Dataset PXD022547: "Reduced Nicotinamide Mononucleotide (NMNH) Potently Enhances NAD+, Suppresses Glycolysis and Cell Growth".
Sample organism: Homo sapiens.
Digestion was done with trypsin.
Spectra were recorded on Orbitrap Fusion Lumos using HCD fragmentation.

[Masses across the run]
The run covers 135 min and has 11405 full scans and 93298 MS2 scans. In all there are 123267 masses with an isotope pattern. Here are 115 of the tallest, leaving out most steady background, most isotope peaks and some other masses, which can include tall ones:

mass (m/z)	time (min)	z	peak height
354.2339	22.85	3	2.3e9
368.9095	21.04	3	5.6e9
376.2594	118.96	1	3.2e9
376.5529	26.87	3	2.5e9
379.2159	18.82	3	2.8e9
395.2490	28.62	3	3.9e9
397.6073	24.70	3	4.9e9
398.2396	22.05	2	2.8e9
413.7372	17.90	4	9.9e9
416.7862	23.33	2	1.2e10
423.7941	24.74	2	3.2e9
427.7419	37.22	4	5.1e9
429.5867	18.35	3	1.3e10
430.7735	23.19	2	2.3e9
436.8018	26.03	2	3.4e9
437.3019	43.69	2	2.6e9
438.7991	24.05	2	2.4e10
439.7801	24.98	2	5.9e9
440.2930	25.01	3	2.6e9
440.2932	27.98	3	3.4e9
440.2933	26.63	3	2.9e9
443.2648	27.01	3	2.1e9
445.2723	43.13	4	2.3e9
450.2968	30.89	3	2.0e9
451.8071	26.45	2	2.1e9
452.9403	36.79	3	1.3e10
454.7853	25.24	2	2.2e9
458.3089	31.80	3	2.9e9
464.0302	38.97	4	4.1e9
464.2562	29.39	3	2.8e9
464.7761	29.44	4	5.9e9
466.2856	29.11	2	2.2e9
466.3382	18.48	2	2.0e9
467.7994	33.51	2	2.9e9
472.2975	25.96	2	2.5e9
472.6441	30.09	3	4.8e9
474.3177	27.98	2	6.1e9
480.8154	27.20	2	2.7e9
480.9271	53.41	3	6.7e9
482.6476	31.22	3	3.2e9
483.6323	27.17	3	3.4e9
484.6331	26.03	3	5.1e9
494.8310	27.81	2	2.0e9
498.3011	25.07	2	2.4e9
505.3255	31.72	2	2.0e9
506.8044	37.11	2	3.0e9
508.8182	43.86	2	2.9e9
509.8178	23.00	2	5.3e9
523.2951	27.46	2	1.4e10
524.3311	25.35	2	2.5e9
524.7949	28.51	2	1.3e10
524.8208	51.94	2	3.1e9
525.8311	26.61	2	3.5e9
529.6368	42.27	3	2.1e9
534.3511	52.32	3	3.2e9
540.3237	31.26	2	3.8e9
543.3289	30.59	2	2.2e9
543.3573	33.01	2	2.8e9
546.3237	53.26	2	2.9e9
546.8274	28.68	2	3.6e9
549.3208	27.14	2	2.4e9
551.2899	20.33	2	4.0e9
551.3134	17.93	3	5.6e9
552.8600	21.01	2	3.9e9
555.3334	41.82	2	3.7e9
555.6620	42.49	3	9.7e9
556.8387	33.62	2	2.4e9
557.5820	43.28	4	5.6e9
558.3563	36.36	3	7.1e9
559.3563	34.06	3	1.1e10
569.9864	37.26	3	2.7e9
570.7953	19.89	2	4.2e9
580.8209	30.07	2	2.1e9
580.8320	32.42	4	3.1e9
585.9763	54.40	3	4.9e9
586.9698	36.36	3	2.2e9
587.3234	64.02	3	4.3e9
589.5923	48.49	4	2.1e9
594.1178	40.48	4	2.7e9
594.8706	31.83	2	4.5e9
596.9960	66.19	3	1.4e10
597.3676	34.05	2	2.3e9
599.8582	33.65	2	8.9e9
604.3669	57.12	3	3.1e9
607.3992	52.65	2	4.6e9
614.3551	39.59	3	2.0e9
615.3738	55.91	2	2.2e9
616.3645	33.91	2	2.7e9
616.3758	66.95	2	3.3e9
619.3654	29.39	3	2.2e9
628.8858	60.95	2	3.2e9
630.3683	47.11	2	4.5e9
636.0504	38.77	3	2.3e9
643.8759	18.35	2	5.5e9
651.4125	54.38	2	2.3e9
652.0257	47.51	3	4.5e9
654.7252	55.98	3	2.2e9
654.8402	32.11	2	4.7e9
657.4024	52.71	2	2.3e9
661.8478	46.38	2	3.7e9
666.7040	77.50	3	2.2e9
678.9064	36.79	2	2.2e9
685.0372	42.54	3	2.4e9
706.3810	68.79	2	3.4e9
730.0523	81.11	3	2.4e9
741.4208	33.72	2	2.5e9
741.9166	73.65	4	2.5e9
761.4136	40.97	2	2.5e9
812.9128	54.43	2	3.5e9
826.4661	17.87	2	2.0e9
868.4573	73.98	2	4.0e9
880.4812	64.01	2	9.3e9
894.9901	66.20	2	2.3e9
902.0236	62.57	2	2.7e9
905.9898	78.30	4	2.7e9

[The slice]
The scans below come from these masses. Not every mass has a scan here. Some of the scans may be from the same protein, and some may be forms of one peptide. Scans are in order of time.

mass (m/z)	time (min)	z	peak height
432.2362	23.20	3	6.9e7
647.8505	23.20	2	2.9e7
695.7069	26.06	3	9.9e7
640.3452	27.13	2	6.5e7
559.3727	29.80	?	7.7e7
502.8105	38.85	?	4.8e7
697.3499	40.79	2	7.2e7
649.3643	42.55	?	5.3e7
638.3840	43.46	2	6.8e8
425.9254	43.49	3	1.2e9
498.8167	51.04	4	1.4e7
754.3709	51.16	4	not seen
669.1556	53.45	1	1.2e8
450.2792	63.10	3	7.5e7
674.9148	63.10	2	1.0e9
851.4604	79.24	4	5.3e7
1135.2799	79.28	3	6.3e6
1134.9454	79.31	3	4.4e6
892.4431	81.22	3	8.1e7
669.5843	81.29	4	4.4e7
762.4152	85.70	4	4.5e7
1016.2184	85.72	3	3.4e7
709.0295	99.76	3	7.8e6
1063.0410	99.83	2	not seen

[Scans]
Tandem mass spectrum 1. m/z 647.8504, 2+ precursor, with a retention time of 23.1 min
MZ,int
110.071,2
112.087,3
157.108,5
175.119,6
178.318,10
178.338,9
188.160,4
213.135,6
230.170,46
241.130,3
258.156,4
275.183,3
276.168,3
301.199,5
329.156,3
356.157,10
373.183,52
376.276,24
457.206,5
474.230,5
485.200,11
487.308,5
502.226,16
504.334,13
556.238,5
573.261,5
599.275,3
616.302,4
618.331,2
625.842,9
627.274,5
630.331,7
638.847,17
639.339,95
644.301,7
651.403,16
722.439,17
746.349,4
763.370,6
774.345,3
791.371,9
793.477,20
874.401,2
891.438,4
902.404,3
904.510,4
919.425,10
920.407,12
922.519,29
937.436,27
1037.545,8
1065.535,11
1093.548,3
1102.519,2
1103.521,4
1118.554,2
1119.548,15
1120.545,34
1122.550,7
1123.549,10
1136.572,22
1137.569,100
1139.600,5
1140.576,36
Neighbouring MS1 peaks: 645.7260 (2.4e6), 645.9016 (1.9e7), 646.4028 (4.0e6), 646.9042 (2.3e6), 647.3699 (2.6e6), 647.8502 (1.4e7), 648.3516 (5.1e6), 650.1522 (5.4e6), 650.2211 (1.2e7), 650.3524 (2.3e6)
Sequences that fit: {"RTDEAAFQK(tmt)": 0.99}
Peak annotations:
| m/z | ion |
|---|---|
| 639.34 | precursor-NH3(2+) |
| 373.18 | b3 |
| 230.17 | intact tag |
| 922.52 | y6 |
| 376.28 | y1 |
| 793.48 | y5 |
| 638.85 | precursor-H2O(2+) |
| 722.44 | y4 |
| 651.40 | y3 |
| 502.23 | b4 |
| 504.33 | y2 |
| 485.20 | b4-NH3 |
| 919.43 | b8 |
| 356.16 | b3-NH3 |
| 791.37 | b7 |
| 1037.55 | y7 |
| 644.30 | b6 |
| 763.37 | a7 |
| 573.26 | b5 |
| 487.31 | y2-NH3 |
| 627.27 | b6-NH3 |
| 556.24 | b5-NH3 |
| 474.23 | a4 |
| 904.51 | y6-H2O |
| 258.16 | b2 |
| 616.30 | a6 |
| 774.35 | b7-NH3 |
| 902.40 | b8-NH3 |
| 241.13 | b2-NH3 |
| 112.09 | imm R-NH3 |

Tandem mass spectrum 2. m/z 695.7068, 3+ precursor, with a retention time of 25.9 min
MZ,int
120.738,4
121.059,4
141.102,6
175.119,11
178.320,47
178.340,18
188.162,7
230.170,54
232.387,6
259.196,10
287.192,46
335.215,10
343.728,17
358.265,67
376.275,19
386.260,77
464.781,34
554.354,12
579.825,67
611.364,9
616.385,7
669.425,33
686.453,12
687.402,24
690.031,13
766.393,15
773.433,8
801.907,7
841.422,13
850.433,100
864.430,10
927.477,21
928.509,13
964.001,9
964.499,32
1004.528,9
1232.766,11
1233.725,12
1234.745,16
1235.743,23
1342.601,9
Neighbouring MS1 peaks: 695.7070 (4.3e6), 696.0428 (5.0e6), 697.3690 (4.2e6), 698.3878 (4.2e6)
Sequences that fit: {"(tmt)-GVPAGNSDTEGGQPGRK(tmt)": 0.99}
Peak annotations:
| m/z | ion |
|---|---|
| 850.43 | y15(2+) |
| 386.26 | b2 |
| 358.27 | a2 |
| 579.83 | y9(2+) |
| 230.17 | intact tag |
| 287.19 | b1 |
| 464.78 | y7(2+) |
| 669.43 | y4-NH3 |
| 927.48 | b8 |
| 376.28 | y1 |
| 343.73 | y4(2+) |
| 766.39 | y13(2+) |
| 841.42 | y15-H2O(2+) |
| 690.03 | precursor-NH3(3+) |
| 554.35 | b4 |
| 686.45 | y4 |
| 335.22 | y4-NH3(2+) |
| 259.20 | a1 |
| 611.36 | b5 |
| 801.91 | y14(2+) |

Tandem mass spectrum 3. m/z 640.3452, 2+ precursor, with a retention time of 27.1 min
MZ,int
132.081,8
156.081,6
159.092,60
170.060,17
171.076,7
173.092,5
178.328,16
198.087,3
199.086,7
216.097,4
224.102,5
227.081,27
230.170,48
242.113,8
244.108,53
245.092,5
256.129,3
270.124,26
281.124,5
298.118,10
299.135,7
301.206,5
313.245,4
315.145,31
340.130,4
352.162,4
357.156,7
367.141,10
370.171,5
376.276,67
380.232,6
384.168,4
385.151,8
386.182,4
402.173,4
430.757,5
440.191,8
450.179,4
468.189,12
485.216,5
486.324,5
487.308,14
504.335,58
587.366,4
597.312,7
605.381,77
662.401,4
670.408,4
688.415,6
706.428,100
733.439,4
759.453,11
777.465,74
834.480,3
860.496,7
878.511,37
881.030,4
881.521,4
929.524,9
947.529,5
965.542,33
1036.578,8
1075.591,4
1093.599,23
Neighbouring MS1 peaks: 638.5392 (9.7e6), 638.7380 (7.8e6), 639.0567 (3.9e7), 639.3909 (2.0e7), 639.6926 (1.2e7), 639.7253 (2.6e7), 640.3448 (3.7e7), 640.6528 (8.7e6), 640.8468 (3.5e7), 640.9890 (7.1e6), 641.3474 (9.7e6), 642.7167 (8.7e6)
Sequences that fit: {"WGASTATTQK(tmt)": 0.99}
Peak annotations:
| m/z | ion |
|---|---|
| 706.43 | y4 |
| 605.38 | y3 |
| 777.47 | y5 |
| 376.28 | y1 |
| 159.09 | imm W |
| 504.34 | y2 |
| 244.11 | b2 |
| 230.17 | intact tag |
| 878.51 | y6 |
| 965.54 | y7 |
| 315.15 | b3 |
| 1093.60 | y9 |
| 487.31 | y2-NH3 |
| 759.45 | y5-H2O |
| 1036.58 | y8 |
| 860.50 | y6-H2O |
| 380.23 | y5-H2O(2+) |
| 688.42 | y4-H2O |
| 173.09 | internal TA |
| 430.76 | y6-H2O(2+) |
| 485.22 | b5-H2O |
| 947.53 | y7-H2O |
| 486.32 | y2-H2O |
| 587.37 | y3-H2O |
| 1075.59 | y9-H2O |
| 384.17 | b4-H2O |
| 216.10 | internal GAS |
| 402.17 | b4 |
| 198.09 | internal GAS-H2O |

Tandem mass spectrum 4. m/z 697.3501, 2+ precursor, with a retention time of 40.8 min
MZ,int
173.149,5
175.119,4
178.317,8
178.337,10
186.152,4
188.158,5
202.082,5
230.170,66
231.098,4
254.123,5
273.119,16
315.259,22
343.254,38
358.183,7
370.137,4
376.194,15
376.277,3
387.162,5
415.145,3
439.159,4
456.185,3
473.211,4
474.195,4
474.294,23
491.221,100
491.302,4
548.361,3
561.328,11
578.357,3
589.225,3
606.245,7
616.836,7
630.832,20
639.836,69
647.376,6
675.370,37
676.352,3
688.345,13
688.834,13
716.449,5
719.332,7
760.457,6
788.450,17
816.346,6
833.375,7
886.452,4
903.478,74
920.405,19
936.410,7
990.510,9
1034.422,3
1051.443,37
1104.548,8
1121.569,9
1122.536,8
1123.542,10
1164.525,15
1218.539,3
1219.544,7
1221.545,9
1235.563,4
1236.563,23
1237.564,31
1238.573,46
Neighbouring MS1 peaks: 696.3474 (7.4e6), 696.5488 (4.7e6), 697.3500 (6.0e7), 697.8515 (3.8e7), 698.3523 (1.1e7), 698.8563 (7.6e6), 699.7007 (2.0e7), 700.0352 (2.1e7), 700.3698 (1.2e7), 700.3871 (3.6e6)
Sequences that fit: {"(tmt)-LMSNLDSNRD": 0.99}
Peak annotations:
| m/z | ion |
|---|---|
| 491.22 | y4 |
| 903.48 | b6 |
| 230.17 | intact tag |
| 343.25 | b1 |
| 675.37 | b4 |
| 1051.44 | y9 |
| 474.29 | b2 |
| 315.26 | a1 |
| 630.83 | b9(2+) |
| 920.41 | y8 |
| 788.45 | b5 |
| 273.12 | y2-NH3 |
| 688.35 | precursor-H2O(2+) |
| 688.83 | precursor-NH3(2+) |
| 561.33 | b3 |
| 990.51 | b7 |
| 1104.55 | b8 |
| 833.38 | y7 |
| 606.25 | y5 |
| 358.18 | internal SNR |
| 719.33 | y6 |
| 816.35 | y7-NH3 |
| 647.38 | a4 |
| 760.46 | a5 |
| 202.08 | internal SN |
| 387.16 | y3-NH3 |
| 886.45 | b6-NH3 |
| 474.20 | y4-NH3 |
| 473.21 | y4-H2O |
| 589.23 | y5-NH3 |
| 1034.42 | y9-NH3 |

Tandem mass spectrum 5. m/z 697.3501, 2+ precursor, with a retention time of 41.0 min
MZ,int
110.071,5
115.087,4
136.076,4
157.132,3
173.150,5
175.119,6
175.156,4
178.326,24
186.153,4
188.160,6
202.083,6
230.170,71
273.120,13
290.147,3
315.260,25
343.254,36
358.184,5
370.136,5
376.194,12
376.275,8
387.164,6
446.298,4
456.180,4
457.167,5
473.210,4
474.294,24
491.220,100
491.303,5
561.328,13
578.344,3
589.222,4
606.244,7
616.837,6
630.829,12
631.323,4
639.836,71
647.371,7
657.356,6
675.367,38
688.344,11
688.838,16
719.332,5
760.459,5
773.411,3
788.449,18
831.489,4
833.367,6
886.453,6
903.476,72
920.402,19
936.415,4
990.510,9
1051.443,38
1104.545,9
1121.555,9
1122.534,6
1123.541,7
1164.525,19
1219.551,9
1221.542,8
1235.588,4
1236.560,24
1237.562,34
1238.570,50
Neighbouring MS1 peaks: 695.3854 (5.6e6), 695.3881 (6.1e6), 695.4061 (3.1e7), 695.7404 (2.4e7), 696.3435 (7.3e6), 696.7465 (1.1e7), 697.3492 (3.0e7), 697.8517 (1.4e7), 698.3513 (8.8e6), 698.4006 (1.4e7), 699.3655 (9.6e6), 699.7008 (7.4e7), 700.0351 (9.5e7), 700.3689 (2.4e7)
Same precursor as scan 4 and at about the same time. The peaks in common include that scan's b8, b9(2+), y4, y5, y6, y7, y8 and y9.
Sequences that fit: {"(tmt)-LMSNLDSNRD": 0.99}
Peak annotations:
| m/z | ion |
|---|---|
| 491.22 | y4 |
| 903.48 | b6 |
| 230.17 | intact tag |
| 1051.44 | y9 |
| 675.37 | b4 |
| 343.25 | b1 |
| 315.26 | a1 |
| 474.29 | b2 |
| 920.40 | y8 |
| 788.45 | b5 |
| 688.84 | precursor-NH3(2+) |
| 273.12 | y2-NH3 |
| 561.33 | b3 |
| 630.83 | b9(2+) |
| 688.34 | precursor-H2O(2+) |
| 990.51 | b7 |
| 1104.55 | b8 |
| 647.37 | a4 |
| 606.24 | y5 |
| 886.45 | b6-NH3 |
| 833.37 | y7 |
| 657.36 | b4-H2O |
| 387.16 | y3-NH3 |
| 202.08 | internal SN |
| 719.33 | y6 |
| 760.46 | a5 |
| 358.18 | internal SNR |
| 473.21 | y4-H2O |
| 446.30 | a2 |
| 589.22 | y5-NH3 |
| 290.15 | y2 |

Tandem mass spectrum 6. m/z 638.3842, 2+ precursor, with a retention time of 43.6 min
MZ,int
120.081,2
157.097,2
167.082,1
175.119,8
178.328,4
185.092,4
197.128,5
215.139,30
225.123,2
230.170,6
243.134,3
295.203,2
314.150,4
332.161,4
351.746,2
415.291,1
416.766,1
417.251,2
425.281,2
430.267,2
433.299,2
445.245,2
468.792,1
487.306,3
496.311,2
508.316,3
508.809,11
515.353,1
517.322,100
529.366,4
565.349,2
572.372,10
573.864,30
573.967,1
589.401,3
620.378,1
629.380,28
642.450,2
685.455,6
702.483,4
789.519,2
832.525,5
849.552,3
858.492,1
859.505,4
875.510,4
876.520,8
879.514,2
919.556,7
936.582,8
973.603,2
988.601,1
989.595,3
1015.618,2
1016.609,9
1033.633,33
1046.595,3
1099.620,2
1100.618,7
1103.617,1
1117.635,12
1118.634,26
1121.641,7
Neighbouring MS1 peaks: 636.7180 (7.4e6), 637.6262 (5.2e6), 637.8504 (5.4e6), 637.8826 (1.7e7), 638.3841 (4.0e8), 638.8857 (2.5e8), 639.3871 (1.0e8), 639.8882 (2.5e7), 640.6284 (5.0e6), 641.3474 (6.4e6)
Sequences that fit: {"ELPSFLGK(tmt)R": 0.99}
Peak annotations:
| m/z | ion |
|---|---|
| 517.32 | y7(2+) |
| 1033.63 | y7 |
| 215.14 | a2 |
| 573.86 | y8(2+) |
| 629.38 | precursor-H2O(2+) |
| 508.81 | y7-NH3(2+) |
| 572.37 | y3-NH3 |
| 1016.61 | y7-NH3 |
| 936.58 | y6 |
| 175.12 | y1 |
| 919.56 | y6-NH3 |
| 685.46 | y4-NH3 |
| 230.17 | intact tag |
| 832.53 | y5-NH3 |
| 314.15 | internal PSF-H2O |
| 332.16 | internal PSF |
| 702.48 | y4 |
| 185.09 | internal PS |
| 508.32 | y7-H2O(2+) |
| 589.40 | y3 |
| 243.13 | b2 |
| 849.55 | y5 |
| 445.25 | internal LPSF |
| 425.28 | y5(2+) |
| 120.08 | imm F |
| 351.75 | y4(2+) |
| 157.10 | internal PS-CO |
| 225.12 | b2-H2O |
| 1015.62 | y7-H2O |
| 565.35 | y8-NH3(2+) |
| 468.79 | y6(2+) |
| 167.08 | internal PS-H2O |
| 515.35 | y2-NH3 |
| 416.77 | y5-NH3(2+) |

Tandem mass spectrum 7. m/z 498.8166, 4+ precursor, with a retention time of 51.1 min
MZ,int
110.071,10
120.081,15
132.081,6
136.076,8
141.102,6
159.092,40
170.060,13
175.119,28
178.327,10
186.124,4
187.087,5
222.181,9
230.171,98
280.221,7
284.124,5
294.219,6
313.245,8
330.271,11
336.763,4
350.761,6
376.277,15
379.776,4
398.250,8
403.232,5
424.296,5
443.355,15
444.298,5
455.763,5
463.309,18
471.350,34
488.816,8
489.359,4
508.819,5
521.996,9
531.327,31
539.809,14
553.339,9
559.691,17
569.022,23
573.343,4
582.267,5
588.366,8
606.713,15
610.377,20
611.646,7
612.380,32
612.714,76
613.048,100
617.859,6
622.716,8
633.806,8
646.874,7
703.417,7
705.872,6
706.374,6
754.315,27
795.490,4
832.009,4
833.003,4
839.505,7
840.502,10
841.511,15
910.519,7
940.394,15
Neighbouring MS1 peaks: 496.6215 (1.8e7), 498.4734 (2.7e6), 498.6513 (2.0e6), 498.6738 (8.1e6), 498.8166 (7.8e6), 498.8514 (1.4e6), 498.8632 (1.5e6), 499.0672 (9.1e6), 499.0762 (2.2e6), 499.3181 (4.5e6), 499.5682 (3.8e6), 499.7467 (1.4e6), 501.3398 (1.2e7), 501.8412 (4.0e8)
Sequences that fit: {"(tmt)-K(tmt)LFEEEK(tmt)LLR": 0.99}
Peak annotations:
| m/z | ion |
|---|---|
| 230.17 | intact tag |
| 531.33 | b7(3+) |
| 175.12 | y1 |
| 569.02 | b8(3+) |
| 606.71 | b9(3+) |
| 120.08 | imm F |
| 553.34 | b5(2+) |
| 488.82 | b4(2+) |
| 646.87 | y8(2+) |
| 703.42 | y9(2+) |
| 294.22 | b1(2+) |
| 617.86 | b6(2+) |
| 350.76 | b2(2+) |
| 424.30 | b3(2+) |
| 444.30 | y5(2+) |
| 508.82 | y6(2+) |
| 573.34 | y7(2+) |
| 379.78 | y4(2+) |

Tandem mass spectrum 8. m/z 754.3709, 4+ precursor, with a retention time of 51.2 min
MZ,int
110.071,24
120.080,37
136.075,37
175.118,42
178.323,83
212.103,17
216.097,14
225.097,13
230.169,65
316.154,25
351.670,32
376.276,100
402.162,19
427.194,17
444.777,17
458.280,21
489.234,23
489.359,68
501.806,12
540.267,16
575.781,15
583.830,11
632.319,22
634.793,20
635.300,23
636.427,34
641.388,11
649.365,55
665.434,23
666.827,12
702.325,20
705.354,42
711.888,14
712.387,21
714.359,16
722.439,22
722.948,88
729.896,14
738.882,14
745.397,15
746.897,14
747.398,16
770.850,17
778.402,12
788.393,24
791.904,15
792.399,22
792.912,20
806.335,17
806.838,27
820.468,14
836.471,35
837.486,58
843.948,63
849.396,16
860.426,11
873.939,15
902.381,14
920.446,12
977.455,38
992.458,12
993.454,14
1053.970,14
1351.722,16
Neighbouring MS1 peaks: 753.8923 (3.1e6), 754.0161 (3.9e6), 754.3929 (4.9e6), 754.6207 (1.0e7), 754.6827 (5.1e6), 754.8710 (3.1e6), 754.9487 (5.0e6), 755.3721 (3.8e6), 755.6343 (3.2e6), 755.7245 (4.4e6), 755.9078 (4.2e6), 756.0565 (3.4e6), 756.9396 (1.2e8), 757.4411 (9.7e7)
Sequences that fit: {"HSTPHAAFQPNSQIGEEMSQNSFIK(tmt)": 0.90}
Peak annotations:
| m/z | ion |
|---|---|
| 376.28 | y1 |
| 489.36 | y2 |
| 230.17 | intact tag |
| 977.46 | b9 |
| 120.08 | imm F |
| 636.43 | y3 |
| 351.67 | b7(2+) |
| 316.15 | b6(2+) |
| 110.07 | imm H |
| 489.23 | b9(2+) |
| 702.33 | b7 |
| 427.19 | internal QPNS |
| 212.10 | b4(2+) |
| 849.40 | b8 |
| 820.47 | y5-NH3 |
| 225.10 | b2 |

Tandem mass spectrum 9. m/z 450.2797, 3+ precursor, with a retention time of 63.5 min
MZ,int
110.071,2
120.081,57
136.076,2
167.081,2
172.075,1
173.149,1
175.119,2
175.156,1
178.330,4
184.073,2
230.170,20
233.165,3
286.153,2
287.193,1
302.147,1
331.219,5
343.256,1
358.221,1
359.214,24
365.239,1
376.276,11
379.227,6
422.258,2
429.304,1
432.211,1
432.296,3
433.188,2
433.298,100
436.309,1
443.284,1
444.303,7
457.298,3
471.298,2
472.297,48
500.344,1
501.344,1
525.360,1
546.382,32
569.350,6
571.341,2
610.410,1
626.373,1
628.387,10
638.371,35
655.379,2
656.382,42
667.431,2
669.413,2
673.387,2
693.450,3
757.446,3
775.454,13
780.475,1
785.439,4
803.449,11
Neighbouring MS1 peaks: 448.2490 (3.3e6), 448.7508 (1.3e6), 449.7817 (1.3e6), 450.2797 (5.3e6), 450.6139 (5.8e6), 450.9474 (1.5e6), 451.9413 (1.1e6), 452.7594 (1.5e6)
Sequences that fit: {"(tmt)-ELPSFLGK(tmt)": 0.99}
Peak annotations:
| m/z | ion |
|---|---|
| 433.30 | y2 |
| 120.08 | imm F |
| 472.30 | b2 |
| 656.38 | b4 |
| 638.37 | b4-H2O |
| 546.38 | y3 |
| 359.21 | b1 |
| 230.17 | intact tag |
| 775.45 | a5 |
| 803.45 | b5 |
| 376.28 | y1 |
| 628.39 | a4 |
| 444.30 | a2 |
| 569.35 | b3 |
| 331.22 | a1 |
| 785.44 | b5-H2O |
| 693.45 | y4 |
| 780.48 | y5 |

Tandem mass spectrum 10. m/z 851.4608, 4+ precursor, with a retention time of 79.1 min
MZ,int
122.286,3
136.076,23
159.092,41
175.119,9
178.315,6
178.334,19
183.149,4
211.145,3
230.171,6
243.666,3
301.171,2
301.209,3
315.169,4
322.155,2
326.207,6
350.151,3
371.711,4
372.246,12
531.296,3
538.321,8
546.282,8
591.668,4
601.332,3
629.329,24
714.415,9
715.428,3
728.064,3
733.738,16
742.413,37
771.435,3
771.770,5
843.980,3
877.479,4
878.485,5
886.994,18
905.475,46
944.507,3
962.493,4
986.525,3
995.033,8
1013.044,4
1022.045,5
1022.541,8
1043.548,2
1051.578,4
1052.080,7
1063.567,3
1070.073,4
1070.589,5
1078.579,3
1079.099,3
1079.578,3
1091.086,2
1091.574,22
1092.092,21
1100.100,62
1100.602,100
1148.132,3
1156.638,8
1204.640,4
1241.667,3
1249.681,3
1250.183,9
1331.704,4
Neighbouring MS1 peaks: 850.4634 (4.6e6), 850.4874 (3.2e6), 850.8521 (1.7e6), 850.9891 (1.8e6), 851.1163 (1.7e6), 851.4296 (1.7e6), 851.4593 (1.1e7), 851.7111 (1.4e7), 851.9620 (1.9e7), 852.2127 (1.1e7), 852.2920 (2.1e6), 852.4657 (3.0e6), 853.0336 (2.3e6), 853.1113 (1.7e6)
Sequences that fit: {"(tmt)-AAPC(cam)IYWLPLTDSQIVQK(tmt)EAERAER": 0.99}
Peak annotations:
| m/z | ion |
|---|---|
| 1100.60 | y17(2+) iso1 |
| 1100.10 | y17(2+) |
| 905.48 | b6 |
| 159.09 | imm W |
| 742.41 | b5 |
| 629.33 | b4 |
| 136.08 | imm Y |
| 886.99 | y13(2+) |
| 733.74 | y17(3+) |
| 372.25 | b2 |
| 175.12 | y1 |
| 714.42 | a5 |
| 995.03 | y15(2+) |
| 1156.64 | y18(2+) |
| 1052.08 | y16(2+) iso1 |
| 230.17 | intact tag |
| 878.49 | y13-NH3(2+) |
| 771.77 | y18(3+) iso1 |
| 877.48 | a6 |
| 591.67 | y13(3+) |
| 1051.58 | y16(2+) |
| 183.15 | internal LP-CO |
| 1204.64 | b8 |
| 1148.13 | y18-NH3(2+) |
| 944.51 | y14(2+) |
| 986.53 | y15-NH3(2+) |
| 211.15 | internal LP |
| 601.33 | a4 |
| 350.15 | internal YW |
| 1249.68 | y19(2+) |
| 531.30 | y4 |
| 301.21 | b1 |
| 771.44 | y18(3+) |
| 322.16 | internal YW-CO |
| 1091.09 | y17-H2O(2+) |

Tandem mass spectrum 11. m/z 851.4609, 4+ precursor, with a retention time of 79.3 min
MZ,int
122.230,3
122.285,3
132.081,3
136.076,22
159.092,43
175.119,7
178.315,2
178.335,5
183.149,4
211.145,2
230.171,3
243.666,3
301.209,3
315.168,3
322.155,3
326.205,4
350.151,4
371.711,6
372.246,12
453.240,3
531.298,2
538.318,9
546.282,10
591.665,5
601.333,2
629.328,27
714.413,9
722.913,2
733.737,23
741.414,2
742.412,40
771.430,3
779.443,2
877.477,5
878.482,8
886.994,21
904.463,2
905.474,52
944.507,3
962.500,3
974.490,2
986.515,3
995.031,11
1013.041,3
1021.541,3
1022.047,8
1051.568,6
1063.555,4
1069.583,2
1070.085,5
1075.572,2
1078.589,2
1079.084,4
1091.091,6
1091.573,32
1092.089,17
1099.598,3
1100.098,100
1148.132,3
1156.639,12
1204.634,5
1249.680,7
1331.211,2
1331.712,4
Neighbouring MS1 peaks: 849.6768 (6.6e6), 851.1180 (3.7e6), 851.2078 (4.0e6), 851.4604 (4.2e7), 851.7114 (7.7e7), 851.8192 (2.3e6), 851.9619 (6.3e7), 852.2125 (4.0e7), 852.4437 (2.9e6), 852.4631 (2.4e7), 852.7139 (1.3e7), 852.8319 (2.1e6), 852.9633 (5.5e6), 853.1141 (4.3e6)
Same precursor as scan 10 and at about the same time. Recurring here: scan 10's y14(2+), y15(2+), y16(2+), y17(2+), y17(3+), y18(2+), y18(3+) and y19(2+).
Sequences that fit: {"(tmt)-AAPC(cam)IYWLPLTDSQIVQK(tmt)EAERAER": 0.99}
Peak annotations:
| m/z | ion |
|---|---|
| 1100.10 | y17(2+) |
| 905.47 | b6 |
| 159.09 | imm W |
| 742.41 | b5 |
| 629.33 | b4 |
| 733.74 | y17(3+) |
| 136.08 | imm Y |
| 886.99 | y13(2+) |
| 1156.64 | y18(2+) |
| 372.25 | b2 |
| 995.03 | y15(2+) |
| 714.41 | a5 |
| 878.48 | y13-NH3(2+) |
| 1249.68 | y19(2+) |
| 175.12 | y1 |
| 1051.57 | y16(2+) |
| 1091.09 | y17-H2O(2+) |
| 591.67 | y13(3+) |
| 1204.63 | b8 |
| 877.48 | a6 |
| 183.15 | internal LP-CO |
| 350.15 | internal YW |
| 1331.71 | y20(2+) iso1 |
| 230.17 | intact tag |
| 771.43 | y18(3+) |
| 944.51 | y14(2+) |
| 1148.13 | y18-NH3(2+) |
| 986.52 | y15-NH3(2+) |
| 322.16 | internal YW-CO |
| 301.21 | b1 |
| 601.33 | a4 |
| 722.91 | y10(2+) |
| 1331.21 | y20(2+) |
| 779.44 | y11(2+) |
| 531.30 | y4 |
| 211.15 | internal LP |

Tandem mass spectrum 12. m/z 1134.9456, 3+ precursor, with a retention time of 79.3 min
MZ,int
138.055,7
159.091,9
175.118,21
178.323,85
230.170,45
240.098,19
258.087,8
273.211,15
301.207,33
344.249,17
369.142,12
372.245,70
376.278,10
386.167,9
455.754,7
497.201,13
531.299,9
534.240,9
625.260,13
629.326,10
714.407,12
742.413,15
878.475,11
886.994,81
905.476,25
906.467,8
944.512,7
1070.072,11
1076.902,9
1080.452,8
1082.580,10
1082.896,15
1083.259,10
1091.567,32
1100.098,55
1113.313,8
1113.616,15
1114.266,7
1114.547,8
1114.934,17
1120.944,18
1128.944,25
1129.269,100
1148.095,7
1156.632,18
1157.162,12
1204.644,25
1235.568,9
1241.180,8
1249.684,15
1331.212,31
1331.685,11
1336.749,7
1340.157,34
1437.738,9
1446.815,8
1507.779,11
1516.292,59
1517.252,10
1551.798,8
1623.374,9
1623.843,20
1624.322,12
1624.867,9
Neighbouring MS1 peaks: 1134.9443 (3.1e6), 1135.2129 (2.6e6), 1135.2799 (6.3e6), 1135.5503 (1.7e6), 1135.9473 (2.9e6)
The same neutral mass as scan 11, at another charge and at about the same time. Recurring here: that scan's y1, y4, y13(2+), y14(2+), y17(2+), y18(2+), y19(2+) and y20(2+).
Sequences that fit: {"(tmt)-AAPC(cam)IYWLPLTDSQIVQK(tmt)EAERAER": 0.99}
Peak annotations:
| m/z | ion |
|---|---|
| 1129.27 | precursor-NH3(3+) |
| 886.99 | y13(2+) |
| 372.25 | b2 |
| 1516.29 | y23(2+) |
| 1100.10 | y17(2+) |
| 230.17 | intact tag |
| 301.21 | b1 |
| 1091.57 | b7 |
| 1331.21 | y20(2+) |
| 1204.64 | b8 |
| 905.48 | b6 |
| 1128.94 | precursor-H2O(3+) |
| 175.12 | y1 |
| 1156.63 | y18(2+) |
| 344.25 | a2 |
| 273.21 | a1 |
| 742.41 | b5 |
| 1249.68 | y19(2+) |
| 878.48 | y13-NH3(2+) |
| 1507.78 | y23-NH3(2+) |
| 629.33 | b4 |
| 159.09 | imm W |
| 531.30 | y4 |
| 534.24 | internal PC(cam)IY |
| 1241.18 | y19-NH3(2+) |
| 1551.80 | y24(2+) |
| 1336.75 | b19(2+) |
| 944.51 | y14(2+) |

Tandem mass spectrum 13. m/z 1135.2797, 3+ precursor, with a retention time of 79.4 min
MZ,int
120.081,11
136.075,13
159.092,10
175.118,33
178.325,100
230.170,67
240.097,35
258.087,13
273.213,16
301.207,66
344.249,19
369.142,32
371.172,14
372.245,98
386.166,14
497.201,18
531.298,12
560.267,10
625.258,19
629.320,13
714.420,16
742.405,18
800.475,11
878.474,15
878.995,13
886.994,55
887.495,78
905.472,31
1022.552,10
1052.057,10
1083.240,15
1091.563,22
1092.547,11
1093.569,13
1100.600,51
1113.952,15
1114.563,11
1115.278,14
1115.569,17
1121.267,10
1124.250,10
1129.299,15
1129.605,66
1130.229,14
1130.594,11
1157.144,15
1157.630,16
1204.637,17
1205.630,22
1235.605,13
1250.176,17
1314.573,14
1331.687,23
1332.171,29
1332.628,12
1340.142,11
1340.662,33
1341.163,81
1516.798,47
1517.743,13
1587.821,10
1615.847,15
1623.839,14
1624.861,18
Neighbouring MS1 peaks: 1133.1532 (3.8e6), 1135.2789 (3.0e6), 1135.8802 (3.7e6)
Sequences that fit: {"(tmt)-AAPC(cam)IYWLPLTDSQIVQK(tmt)EAERAER isolated at M+1": 0.75, "(tmt)-AAPC(cam)IYWLPLTDSQIVQ(deam)K(tmt)EAERAER": 0.10, "(tmt)-AAPC(cam)IYWLPLTDSQ(deam)IVQK(tmt)EAERAER": 0.05}
The 1 Da shift has two readings: isotope or deamidation.
Peak annotations for the leading candidate:
| m/z | ion |
|---|---|
| 372.25 | b2 |
| 887.50 | y13(2+) iso1 |
| 230.17 | intact tag |
| 301.21 | b1 |
| 886.99 | y13(2+) |
| 175.12 | y1 |
| 905.47 | b6 |
| 1205.63 | b8 iso1 |
| 344.25 | a2 |
| 742.41 | b5 |
| 1204.64 | b8 |
| 273.21 | a1 |
| 714.42 | a5 |
| 878.47 | y13-NH3(2+) |
| 371.17 | internal PC(cam)I |
| 629.32 | b4 |
| 136.08 | imm Y |
| 531.30 | y4 |
| 159.09 | imm W |

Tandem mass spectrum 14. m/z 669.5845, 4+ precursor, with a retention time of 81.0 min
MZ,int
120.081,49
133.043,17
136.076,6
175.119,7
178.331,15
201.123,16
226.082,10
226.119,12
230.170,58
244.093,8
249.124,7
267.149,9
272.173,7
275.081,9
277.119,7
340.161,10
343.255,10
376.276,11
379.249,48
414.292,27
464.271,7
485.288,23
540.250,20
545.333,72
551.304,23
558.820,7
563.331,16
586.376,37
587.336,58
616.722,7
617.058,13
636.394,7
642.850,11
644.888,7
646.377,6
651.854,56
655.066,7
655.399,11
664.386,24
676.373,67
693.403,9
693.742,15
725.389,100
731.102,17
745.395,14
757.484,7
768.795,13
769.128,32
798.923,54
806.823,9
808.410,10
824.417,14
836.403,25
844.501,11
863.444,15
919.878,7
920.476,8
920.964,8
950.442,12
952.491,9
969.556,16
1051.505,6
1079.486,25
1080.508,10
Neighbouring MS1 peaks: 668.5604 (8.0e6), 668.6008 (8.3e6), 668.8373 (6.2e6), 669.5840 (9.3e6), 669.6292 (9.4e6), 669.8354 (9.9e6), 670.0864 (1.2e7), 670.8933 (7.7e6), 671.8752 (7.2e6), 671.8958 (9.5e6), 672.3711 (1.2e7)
Sequences that fit: {"(tmt)-IAMMC(cam)NEFFEGFPDK(tmt)QPR": 0.99}
Peak annotations:
| m/z | ion |
|---|---|
| 725.39 | y10(2+) |
| 545.33 | b3 |
| 676.37 | b4 |
| 587.34 | y8(2+) |
| 230.17 | intact tag |
| 651.85 | y9(2+) |
| 798.92 | y11(2+) |
| 120.08 | imm F |
| 379.25 | y4(2+) |
| 414.29 | b2 |
| 836.40 | b5 |
| 1079.49 | b7 |
| 485.29 | y6(2+) |
| 133.04 | imm C(cam) |
| 863.44 | y12(2+) |
| 226.12 | internal QP |
| 950.44 | b6 |
| 642.85 | y9-H2O(2+) |
| 808.41 | a5 |
| 226.08 | internal NE-H2O |
| 343.26 | b1 |
| 275.08 | internal C(cam)N |
| 244.09 | internal NE |
| 272.17 | y2 |
| 757.48 | y4 |
| 558.82 | y7(2+) |
| 249.12 | internal EF-CO |
| 277.12 | internal EF |
| 175.12 | y1 |

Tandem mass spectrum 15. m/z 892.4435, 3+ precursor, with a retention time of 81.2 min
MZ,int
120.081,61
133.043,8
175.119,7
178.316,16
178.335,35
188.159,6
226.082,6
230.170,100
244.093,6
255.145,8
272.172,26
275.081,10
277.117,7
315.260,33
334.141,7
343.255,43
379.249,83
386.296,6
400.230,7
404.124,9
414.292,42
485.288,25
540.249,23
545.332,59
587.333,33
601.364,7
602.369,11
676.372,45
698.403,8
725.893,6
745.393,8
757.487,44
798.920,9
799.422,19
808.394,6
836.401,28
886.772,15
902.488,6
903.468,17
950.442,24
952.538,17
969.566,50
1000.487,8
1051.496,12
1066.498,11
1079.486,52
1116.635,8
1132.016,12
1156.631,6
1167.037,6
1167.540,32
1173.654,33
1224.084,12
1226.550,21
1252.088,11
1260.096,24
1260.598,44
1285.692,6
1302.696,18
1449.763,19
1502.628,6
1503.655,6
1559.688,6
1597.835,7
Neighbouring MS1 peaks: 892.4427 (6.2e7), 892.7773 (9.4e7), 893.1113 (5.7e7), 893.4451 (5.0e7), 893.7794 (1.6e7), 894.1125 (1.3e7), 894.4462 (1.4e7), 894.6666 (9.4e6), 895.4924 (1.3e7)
The same neutral mass as scan 14, at another charge and at about the same time. Shared peaks include that scan's b7, y1, y2, y4, y4(2+), y6(2+), y8(2+) and y11(2+).
Sequences that fit: {"(tmt)-IAMMC(cam)NEFFEGFPDK(tmt)QPR": 0.99}
Peak annotations:
| m/z | ion |
|---|---|
| 230.17 | intact tag |
| 379.25 | y4(2+) |
| 120.08 | imm F |
| 545.33 | b3 |
| 1079.49 | b7 |
| 969.57 | y6 |
| 676.37 | b4 |
| 757.49 | y4 |
| 343.26 | b1 |
| 414.29 | b2 |
| 587.33 | y8(2+) |
| 315.26 | a1 |
| 1173.65 | y8 |
| 836.40 | b5 |
| 272.17 | y2 |
| 485.29 | y6(2+) |
| 950.44 | b6 |
| 1226.55 | b8 |
| 1449.76 | y10 |
| 1302.70 | y9 |
| 952.54 | y6-NH3 |
| 886.77 | precursor-NH3(3+) |
| 1051.50 | a7 |
| 275.08 | internal C(cam)N |
| 798.92 | y11(2+) |
| 404.12 | internal C(cam)NE |
| 255.15 | y2-NH3 |
| 1000.49 | y14(2+) |
| 1116.64 | y7 |
| 698.40 | internal PDK(tmt)Q |
| 133.04 | imm C(cam) |
| 334.14 | internal FEG |
| 175.12 | y1 |
| 400.23 | y3 |
| 277.12 | internal EF |
| 1156.63 | y8-NH3 |
| 244.09 | internal NE |
| 1559.69 | b11 |
| 226.08 | internal NE-H2O |
| 1167.04 | y17(2+) |
| 386.30 | a2 |

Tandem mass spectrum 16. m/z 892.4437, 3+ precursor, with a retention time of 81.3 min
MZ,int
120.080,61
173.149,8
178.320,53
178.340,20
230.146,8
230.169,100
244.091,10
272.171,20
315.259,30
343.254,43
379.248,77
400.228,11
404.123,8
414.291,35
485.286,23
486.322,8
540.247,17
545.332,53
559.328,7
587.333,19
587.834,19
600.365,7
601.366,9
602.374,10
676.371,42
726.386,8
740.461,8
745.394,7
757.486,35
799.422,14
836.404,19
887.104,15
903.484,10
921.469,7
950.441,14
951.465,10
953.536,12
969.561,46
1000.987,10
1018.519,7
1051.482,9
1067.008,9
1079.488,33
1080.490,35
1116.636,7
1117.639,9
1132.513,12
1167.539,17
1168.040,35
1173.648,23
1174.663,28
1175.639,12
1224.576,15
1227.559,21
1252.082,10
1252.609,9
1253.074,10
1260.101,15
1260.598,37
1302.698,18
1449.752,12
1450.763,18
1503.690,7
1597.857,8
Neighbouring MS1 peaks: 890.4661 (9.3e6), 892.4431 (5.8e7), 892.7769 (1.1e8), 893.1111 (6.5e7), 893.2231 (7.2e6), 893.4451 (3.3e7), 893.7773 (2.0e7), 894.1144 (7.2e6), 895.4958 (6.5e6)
The same neutral mass as scan 14, at another charge and at about the same time. The peaks in common include scan 14's b5, b6, b7, y2, y4, y4(2+), y6(2+) and y8(2+).
Sequences that fit: {"(tmt)-IAMMC(cam)NEFFEGFPDK(tmt)QPR": 0.99}
Peak annotations:
| m/z | ion |
|---|---|
| 230.17 | intact tag |
| 379.25 | y4(2+) |
| 120.08 | imm F |
| 545.33 | b3 |
| 969.56 | y6 |
| 343.25 | b1 |
| 676.37 | b4 |
| 1080.49 | b7 iso1 |
| 414.29 | b2 |
| 757.49 | y4 |
| 1079.49 | b7 |
| 315.26 | a1 |
| 1173.65 | y8 |
| 485.29 | y6(2+) |
| 272.17 | y2 |
| 836.40 | b5 |
| 587.33 | y8(2+) |
| 587.83 | y8(2+) iso1 |
| 1302.70 | y9 |
| 1450.76 | y10 iso1 |
| 950.44 | b6 |
| 1449.75 | y10 |
| 400.23 | y3 |
| 244.09 | internal NE |
| 1117.64 | y7 iso1 |
| 486.32 | internal K(tmt)Q |
| 404.12 | internal C(cam)NE |
| 740.46 | y4-NH3 |
| 1116.64 | y7 |

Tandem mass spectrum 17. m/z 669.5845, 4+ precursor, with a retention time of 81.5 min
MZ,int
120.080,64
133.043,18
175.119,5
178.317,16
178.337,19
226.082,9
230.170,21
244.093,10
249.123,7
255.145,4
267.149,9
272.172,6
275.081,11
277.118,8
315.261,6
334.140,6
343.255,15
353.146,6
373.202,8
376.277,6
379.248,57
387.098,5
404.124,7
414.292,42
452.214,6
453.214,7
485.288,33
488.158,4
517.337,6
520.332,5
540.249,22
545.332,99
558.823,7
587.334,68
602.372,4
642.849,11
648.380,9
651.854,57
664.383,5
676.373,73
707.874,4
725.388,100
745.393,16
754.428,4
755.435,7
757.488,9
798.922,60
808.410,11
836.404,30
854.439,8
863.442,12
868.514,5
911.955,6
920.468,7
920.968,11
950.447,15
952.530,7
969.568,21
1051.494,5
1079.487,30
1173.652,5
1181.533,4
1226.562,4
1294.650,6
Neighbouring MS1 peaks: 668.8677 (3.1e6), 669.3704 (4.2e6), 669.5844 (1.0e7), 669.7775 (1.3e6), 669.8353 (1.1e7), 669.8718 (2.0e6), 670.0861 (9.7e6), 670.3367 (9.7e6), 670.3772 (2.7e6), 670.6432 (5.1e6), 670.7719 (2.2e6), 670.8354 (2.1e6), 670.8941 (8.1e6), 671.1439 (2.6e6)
The same precursor as scan 14 and at about the same time. Shared peaks include scan 14's y4(2+), y6(2+), y7(2+), y8(2+), y9(2+), y10(2+), y11(2+) and y12(2+).
Sequences that fit: {"(tmt)-IAMMC(cam)NEFFEGFPDK(tmt)QPR": 0.99}
Peak annotations:
| m/z | ion |
|---|---|
| 725.39 | y10(2+) |
| 545.33 | b3 |
| 676.37 | b4 |
| 587.33 | y8(2+) |
| 120.08 | imm F |
| 798.92 | y11(2+) |
| 651.85 | y9(2+) |
| 379.25 | y4(2+) |
| 414.29 | b2 |
| 485.29 | y6(2+) |
| 1079.49 | b7 |
| 836.40 | b5 |
| 969.57 | y6 |
| 230.17 | intact tag |
| 133.04 | imm C(cam) |
| 343.26 | b1 |
| 950.45 | b6 |
| 863.44 | y12(2+) |
| 808.41 | a5 |
| 275.08 | internal C(cam)N |
| 920.97 | y13(2+) iso1 |
| 642.85 | y9-H2O(2+) |
| 244.09 | internal NE |
| 226.08 | internal NE-H2O |
| 757.49 | y4 |
| 648.38 | a4 |
| 854.44 | y12-H2O(2+) |
| 277.12 | internal EF |
| 249.12 | internal EF-CO |
| 920.47 | y13(2+) |
| 558.82 | y7(2+) |
| 404.12 | internal C(cam)NE |
| 334.14 | internal FEG |
| 272.17 | y2 |
| 517.34 | a3 |
| 911.96 | y13-NH3(2+) |
| 315.26 | a1 |
| 1051.49 | a7 |
| 175.12 | y1 |
| 1173.65 | y8 |
| 1226.56 | b8 |
| 255.15 | y2-NH3 |

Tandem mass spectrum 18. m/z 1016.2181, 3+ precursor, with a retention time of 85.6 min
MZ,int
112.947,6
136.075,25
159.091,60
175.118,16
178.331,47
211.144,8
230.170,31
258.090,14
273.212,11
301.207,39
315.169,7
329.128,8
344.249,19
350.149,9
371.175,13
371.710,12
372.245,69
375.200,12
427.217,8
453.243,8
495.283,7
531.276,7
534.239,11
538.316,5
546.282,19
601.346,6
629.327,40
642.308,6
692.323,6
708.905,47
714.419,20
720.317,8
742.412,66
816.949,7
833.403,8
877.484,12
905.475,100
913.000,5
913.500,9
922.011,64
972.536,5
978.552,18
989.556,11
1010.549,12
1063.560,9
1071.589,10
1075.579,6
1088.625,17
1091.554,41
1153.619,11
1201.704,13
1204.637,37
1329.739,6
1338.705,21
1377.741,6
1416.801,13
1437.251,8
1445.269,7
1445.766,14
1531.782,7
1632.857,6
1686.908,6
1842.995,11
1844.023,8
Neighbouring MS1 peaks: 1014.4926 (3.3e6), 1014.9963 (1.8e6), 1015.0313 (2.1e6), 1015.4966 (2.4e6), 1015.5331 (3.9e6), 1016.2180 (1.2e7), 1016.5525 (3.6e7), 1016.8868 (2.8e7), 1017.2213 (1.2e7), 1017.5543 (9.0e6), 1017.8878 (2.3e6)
Against scan 10, this peptide measures about 356.18 Da lighter. The peaks in common include scan 10's b1, b2, b4, b5, b6, b8 and y1. Shifted by that mass, divided by the ion's charge: that scan's y13(2+) to 708.91 (y10(2+) here), y17(2+) to 922.01 (y14(2+) here), y18(2+) to 978.55 (y15(2+) here), y19(2+) to 1071.59 (y16(2+) here).
Sequences that fit: {"(tmt)-AAPC(cam)IYWLPLTDSQIVQK(tmt)EAER": 0.99}
Peak annotations:
| m/z | ion |
|---|---|
| 905.48 | b6 |
| 372.25 | b2 |
| 742.41 | b5 |
| 922.01 | y14(2+) |
| 159.09 | imm W |
| 708.91 | y10(2+) |
| 1091.55 | b7 |
| 629.33 | b4 |
| 301.21 | b1 |
| 1204.64 | b8 |
| 230.17 | intact tag |
| 136.08 | imm Y |
| 714.42 | a5 |
| 344.25 | a2 |
| 978.55 | y15(2+) |
| 1088.63 | y7 |
| 175.12 | y1 |
| 258.09 | internal PC(cam) |
| 1201.70 | y8 |
| 371.18 | internal PC(cam)I |
| 1416.80 | y10 |
| 877.48 | a6 |
| 1010.55 | precursor-NH3(3+) |
| 375.20 | y3 |
| 989.56 | y6 |
| 534.24 | internal PC(cam)IY |
| 273.21 | a1 |
| 1071.59 | y16(2+) |
| 1063.56 | a7 |
| 350.15 | internal YW |
| 913.50 | y14-NH3(2+) |
| 833.40 | internal PC(cam)IYWL |
| 720.32 | internal PC(cam)IYW |
| 329.13 | internal APC(cam) |
| 427.22 | internal PLTD |
| 211.14 | internal LP |
| 495.28 | y6(2+) |
| 642.31 | internal PLTDSQ |
| 972.54 | y6-NH3 |
| 913.00 | y14-H2O(2+) |

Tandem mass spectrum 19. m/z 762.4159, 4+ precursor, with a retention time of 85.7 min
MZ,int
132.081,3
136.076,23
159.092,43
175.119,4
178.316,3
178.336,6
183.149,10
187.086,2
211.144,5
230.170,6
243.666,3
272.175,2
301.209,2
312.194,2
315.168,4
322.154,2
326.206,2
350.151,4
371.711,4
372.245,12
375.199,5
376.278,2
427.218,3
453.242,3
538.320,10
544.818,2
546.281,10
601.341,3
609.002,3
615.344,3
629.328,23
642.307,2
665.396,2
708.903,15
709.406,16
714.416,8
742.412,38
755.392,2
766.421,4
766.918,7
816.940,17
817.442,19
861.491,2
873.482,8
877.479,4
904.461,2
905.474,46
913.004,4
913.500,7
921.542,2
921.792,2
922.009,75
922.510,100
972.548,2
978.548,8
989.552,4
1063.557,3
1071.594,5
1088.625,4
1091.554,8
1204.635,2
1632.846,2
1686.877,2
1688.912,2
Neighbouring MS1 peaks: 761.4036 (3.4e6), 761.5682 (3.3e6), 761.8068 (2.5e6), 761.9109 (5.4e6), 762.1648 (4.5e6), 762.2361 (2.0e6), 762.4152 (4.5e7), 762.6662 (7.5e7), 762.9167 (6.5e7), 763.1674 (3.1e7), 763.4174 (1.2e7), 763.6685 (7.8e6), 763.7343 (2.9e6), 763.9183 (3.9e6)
Same neutral mass as scan 18, at another charge and at about the same time. The peaks in common include scan 18's y1, y3, y6, y7, y10(2+), y14(2+), y15(2+) and y16(2+).
Sequences that fit: {"(tmt)-AAPC(cam)IYWLPLTDSQIVQK(tmt)EAER": 0.99}
Peak annotations:
| m/z | ion |
|---|---|
| 922.51 | y14(2+) iso1 |
| 922.01 | y14(2+) |
| 905.47 | b6 |
| 159.09 | imm W |
| 742.41 | b5 |
| 629.33 | b4 |
| 136.08 | imm Y |
| 817.44 | y12(2+) iso1 |
| 816.94 | y12(2+) |
| 709.41 | y10(2+) iso1 |
| 708.90 | y10(2+) |
| 372.25 | b2 |
| 183.15 | internal LP-CO |
| 978.55 | y15(2+) |
| 873.48 | y13(2+) |
| 1091.55 | b7 |
| 714.42 | a5 |
| 913.50 | y14-NH3(2+) |
| 766.92 | y11(2+) iso1 |
| 230.17 | intact tag |
| 375.20 | y3 |
| 1071.59 | y16(2+) |
| 211.14 | internal LP |
| 1088.63 | y7 |
| 877.48 | a6 |
| 175.12 | y1 |
| 766.42 | y11(2+) |
| 350.15 | internal YW |
| 913.00 | y14-H2O(2+) |
| 989.55 | y6 |
| 427.22 | internal PLTD |
| 1063.56 | a7 |
| 1204.64 | b8 |
| 322.15 | internal YW-CO |
| 642.31 | internal PLTDSQ |
| 665.40 | y9(2+) |
| 301.21 | b1 |
| 544.82 | y7(2+) |
| 312.19 | internal PLT |
| 861.49 | y5 |

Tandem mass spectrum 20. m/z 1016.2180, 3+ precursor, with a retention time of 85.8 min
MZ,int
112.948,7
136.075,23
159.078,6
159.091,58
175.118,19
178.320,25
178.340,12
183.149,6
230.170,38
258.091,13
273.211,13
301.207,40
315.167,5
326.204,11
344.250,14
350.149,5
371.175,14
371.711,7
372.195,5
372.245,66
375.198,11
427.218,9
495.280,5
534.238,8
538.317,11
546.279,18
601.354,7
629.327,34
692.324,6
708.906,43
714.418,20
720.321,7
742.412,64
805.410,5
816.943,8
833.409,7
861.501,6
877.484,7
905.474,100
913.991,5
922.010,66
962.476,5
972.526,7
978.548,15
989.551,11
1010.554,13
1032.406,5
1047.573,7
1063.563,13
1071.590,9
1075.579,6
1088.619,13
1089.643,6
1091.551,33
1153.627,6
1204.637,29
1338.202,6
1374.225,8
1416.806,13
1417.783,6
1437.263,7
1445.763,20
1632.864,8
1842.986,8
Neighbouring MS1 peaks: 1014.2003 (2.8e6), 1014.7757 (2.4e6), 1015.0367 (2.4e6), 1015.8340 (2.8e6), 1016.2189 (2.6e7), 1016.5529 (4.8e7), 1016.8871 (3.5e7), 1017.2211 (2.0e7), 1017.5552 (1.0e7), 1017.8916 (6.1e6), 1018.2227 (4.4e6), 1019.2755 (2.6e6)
Same precursor as scan 18 and at about the same time. The peaks in common include scan 18's y6, y6(2+), y7, y10, y10(2+), y14(2+), y15(2+) and y16(2+).
Sequences that fit: {"(tmt)-AAPC(cam)IYWLPLTDSQIVQK(tmt)EAER": 0.99}
Peak annotations:
| m/z | ion |
|---|---|
| 905.47 | b6 |
| 922.01 | y14(2+) |
| 372.25 | b2 |
| 742.41 | b5 |
| 159.09 | imm W |
| 708.91 | y10(2+) |
| 301.21 | b1 |
| 230.17 | intact tag |
| 629.33 | b4 |
| 1091.55 | b7 |
| 1204.64 | b8 |
| 136.08 | imm Y |
| 714.42 | a5 |
| 175.12 | y1 |
| 978.55 | y15(2+) |
| 344.25 | a2 |
| 371.18 | internal PC(cam)I |
| 1416.81 | y10 |
| 273.21 | a1 |
| 258.09 | internal PC(cam) |
| 1010.55 | precursor-NH3(3+) |
| 1088.62 | y7 |
| 1063.56 | a7 |
| 375.20 | y3 |
| 989.55 | y6 |
| 1071.59 | y16(2+) |
| 427.22 | internal PLTD |
| 534.24 | internal PC(cam)IY |
| 1842.99 | y14 |
| 1632.86 | y12 |
| 816.94 | y12(2+) |
| 601.35 | y8(2+) |
| 720.32 | internal PC(cam)IYW |
| 877.48 | a6 |
| 972.53 | y6-NH3 |
| 1338.20 | y20(2+) |
| 861.50 | y5 |
| 350.15 | internal YW |
| 495.28 | y6(2+) |

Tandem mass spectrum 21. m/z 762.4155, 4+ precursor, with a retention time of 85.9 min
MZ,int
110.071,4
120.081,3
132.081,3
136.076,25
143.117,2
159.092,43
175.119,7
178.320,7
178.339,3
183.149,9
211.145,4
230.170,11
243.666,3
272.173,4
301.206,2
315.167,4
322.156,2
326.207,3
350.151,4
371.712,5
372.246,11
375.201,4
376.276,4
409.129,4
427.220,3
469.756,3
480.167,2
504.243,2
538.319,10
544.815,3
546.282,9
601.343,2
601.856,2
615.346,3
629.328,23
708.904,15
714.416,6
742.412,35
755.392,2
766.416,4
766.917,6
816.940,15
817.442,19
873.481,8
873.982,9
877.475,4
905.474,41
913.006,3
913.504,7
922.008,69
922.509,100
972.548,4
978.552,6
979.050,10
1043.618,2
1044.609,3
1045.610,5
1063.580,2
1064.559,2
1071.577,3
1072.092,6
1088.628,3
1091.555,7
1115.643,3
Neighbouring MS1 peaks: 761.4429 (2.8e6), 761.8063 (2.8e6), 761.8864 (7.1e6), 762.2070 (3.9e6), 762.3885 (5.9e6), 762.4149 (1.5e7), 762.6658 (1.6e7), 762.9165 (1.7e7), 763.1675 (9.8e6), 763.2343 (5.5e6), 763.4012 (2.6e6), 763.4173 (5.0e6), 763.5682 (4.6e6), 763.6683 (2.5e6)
The same neutral mass as scan 18, in a different charge state and at about the same time. Shared peaks include scan 18's b6, b7, y1, y3, y7, y10(2+), y14(2+) and y15(2+).
Sequences that fit: {"(tmt)-AAPC(cam)IYWLPLTDSQIVQK(tmt)EAER": 0.99}
Peak annotations:
| m/z | ion |
|---|---|
| 922.51 | y14(2+) iso1 |
| 922.01 | y14(2+) |
| 159.09 | imm W |
| 905.47 | b6 |
| 742.41 | b5 |
| 136.08 | imm Y |
| 629.33 | b4 |
| 817.44 | y12(2+) iso1 |
| 816.94 | y12(2+) |
| 708.90 | y10(2+) |
| 372.25 | b2 |
| 230.17 | intact tag |
| 979.05 | y15(2+) iso1 |
| 873.98 | y13(2+) iso1 |
| 183.15 | internal LP-CO |
| 873.48 | y13(2+) |
| 175.12 | y1 |
| 913.50 | y14-NH3(2+) |
| 1091.56 | b7 |
| 766.92 | y11(2+) iso1 |
| 978.55 | y15(2+) |
| 714.42 | a5 |
| 350.15 | internal YW |
| 877.48 | a6 |
| 211.15 | internal LP |
| 766.42 | y11(2+) |
| 375.20 | y3 |
| 1088.63 | y7 |
| 544.82 | y7(2+) |
| 913.01 | y14-H2O(2+) |
| 427.22 | internal PLTD |
| 504.24 | y4 |
| 322.16 | internal YW-CO |
| 301.21 | b1 |

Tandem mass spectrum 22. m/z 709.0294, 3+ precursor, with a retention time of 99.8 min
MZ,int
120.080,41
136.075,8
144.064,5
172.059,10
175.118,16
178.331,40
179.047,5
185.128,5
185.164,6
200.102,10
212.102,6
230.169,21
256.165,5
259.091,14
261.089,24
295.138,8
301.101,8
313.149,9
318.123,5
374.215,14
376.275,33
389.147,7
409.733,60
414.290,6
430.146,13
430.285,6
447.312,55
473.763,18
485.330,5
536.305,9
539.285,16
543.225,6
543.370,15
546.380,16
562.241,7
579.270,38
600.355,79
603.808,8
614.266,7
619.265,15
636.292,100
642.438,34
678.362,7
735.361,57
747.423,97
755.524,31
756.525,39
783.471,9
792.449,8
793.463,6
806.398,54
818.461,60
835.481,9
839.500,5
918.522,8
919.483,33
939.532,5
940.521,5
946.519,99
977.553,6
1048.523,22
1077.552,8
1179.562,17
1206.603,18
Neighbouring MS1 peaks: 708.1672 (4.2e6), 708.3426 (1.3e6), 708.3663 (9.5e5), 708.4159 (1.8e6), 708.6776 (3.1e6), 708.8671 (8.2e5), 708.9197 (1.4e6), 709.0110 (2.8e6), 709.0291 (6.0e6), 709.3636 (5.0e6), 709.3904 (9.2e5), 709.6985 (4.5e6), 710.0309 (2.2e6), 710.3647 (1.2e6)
Sequences that fit: {"(tmt)-LAADFAQMELAVGPFC(cam)R": 0.99}
Peak annotations:
| m/z | ion |
|---|---|
| 636.29 | y5 |
| 946.52 | b7 |
| 747.42 | b5 |
| 600.36 | b4 |
| 818.46 | b6 |
| 735.36 | y6 |
| 806.40 | y7 |
| 120.08 | imm F |
| 579.27 | y4 |
| 919.48 | y8 |
| 261.09 | internal ME |
| 1048.52 | y9 |
| 230.17 | intact tag |
| 1206.60 | b9 |
| 1179.56 | y10 |
| 175.12 | y1 |
| 619.27 | y5-NH3 |
| 200.10 | internal AQ |
| 1077.55 | b8 |
| 918.52 | a7 |
| 389.15 | internal QME |
| 562.24 | y4-NH3 |
| 414.29 | b2 |
| 185.13 | internal LA |
| 318.12 | y2-NH3 |
| 485.33 | b3 |

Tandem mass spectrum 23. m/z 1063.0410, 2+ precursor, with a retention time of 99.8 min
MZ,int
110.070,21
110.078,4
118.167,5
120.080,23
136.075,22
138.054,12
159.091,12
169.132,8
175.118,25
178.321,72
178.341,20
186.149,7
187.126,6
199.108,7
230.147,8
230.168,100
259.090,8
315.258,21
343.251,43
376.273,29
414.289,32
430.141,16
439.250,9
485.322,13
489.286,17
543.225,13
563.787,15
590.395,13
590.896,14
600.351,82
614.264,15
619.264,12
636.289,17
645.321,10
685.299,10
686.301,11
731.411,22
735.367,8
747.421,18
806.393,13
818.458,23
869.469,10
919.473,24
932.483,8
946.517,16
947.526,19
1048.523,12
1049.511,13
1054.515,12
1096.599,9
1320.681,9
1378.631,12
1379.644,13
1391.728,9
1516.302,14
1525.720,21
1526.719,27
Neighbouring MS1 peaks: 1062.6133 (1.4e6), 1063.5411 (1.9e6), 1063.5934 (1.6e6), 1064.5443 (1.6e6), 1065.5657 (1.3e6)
The same neutral mass as scan 22, at another charge and at about the same time. Recurring here: scan 22's b6, b7, y1, y5, y6, y7, y8 and y9.
Sequences that fit: {"(tmt)-LAADFAQMELAVGPFC(cam)R": 0.99}
Peak annotations:
| m/z | ion |
|---|---|
| 230.17 | intact tag |
| 600.35 | b4 |
| 343.25 | b1 |
| 414.29 | b2 |
| 1526.72 | y13 iso1 |
| 175.12 | y1 |
| 919.47 | y8 |
| 120.08 | imm F |
| 818.46 | b6 |
| 1525.72 | y13 |
| 315.26 | a1 |
| 747.42 | b5 |
| 636.29 | y5 |
| 946.52 | b7 |
| 806.39 | y7 |
| 485.32 | b3 |
| 1054.52 | precursor-NH3(2+) |
| 619.26 | y5-NH3 |
| 1048.52 | y9 |
| 735.37 | y6 |

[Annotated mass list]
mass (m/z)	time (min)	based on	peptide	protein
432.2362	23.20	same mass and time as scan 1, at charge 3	RTDEAAFQK(tmt)	S100A4
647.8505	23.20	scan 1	RTDEAAFQK(tmt)	S100A4
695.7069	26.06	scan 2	(tmt)-GVPAGNSDTEGGQPGRK(tmt)	ACIN1
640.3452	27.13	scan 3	WGASTATTQK(tmt)	ACIN1
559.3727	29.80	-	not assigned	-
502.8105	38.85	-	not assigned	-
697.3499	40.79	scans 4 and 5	(tmt)-LMSNLDSNRD	S100A4
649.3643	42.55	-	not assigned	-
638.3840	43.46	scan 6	ELPSFLGK(tmt)R	S100A4
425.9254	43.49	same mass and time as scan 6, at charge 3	ELPSFLGK(tmt)R	S100A4
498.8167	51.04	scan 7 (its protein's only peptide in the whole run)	(tmt)-K(tmt)LFEEEK(tmt)LLR	MRPL9 (rests on one peptide)
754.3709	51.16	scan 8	HSTPHAAFQPNSQIGEEMSQNSFIK(tmt)	ACIN1
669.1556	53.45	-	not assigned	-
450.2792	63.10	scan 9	(tmt)-ELPSFLGK(tmt)	S100A4
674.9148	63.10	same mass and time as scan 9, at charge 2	(tmt)-ELPSFLGK(tmt)	S100A4
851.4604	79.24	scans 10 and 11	(tmt)-AAPC(cam)IYWLPLTDSQIVQK(tmt)EAERAER	ACIN1
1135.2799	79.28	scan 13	(tmt)-AAPC(cam)IYWLPLTDSQIVQK(tmt)EAERAER isolated at M+1 (uncertain)	ACIN1
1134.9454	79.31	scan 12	(tmt)-AAPC(cam)IYWLPLTDSQIVQK(tmt)EAERAER	ACIN1
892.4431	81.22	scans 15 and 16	(tmt)-IAMMC(cam)NEFFEGFPDK(tmt)QPR	S100A4
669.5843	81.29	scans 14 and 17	(tmt)-IAMMC(cam)NEFFEGFPDK(tmt)QPR	S100A4
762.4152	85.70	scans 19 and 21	(tmt)-AAPC(cam)IYWLPLTDSQIVQK(tmt)EAER	ACIN1
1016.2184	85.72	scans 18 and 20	(tmt)-AAPC(cam)IYWLPLTDSQIVQK(tmt)EAER	ACIN1
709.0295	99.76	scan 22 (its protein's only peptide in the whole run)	(tmt)-LAADFAQMELAVGPFC(cam)R	COG5 (rests on one peptide)
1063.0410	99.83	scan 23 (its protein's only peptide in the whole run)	(tmt)-LAADFAQMELAVGPFC(cam)R	COG5 (rests on one peptide)

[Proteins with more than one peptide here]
- Scans 1, 4, 5, 6, 9, 14, 15, 16 and 17: 5 peptides of Protein S100-A4 (S100A4, P26447). These scans cover residues 41-67 and 82-99 of its 101 residues.
- Scans 2, 3, 8, 10, 11, 12, 13, 18, 19, 20 and 21: 5 peptides of Apoptotic chromatin condensation inducer in the nucleus (ACIN1, Q9UKV3). These scans cover residues 114-138, 832-848, 851-860 and 1220-1244 of its 1341 residues.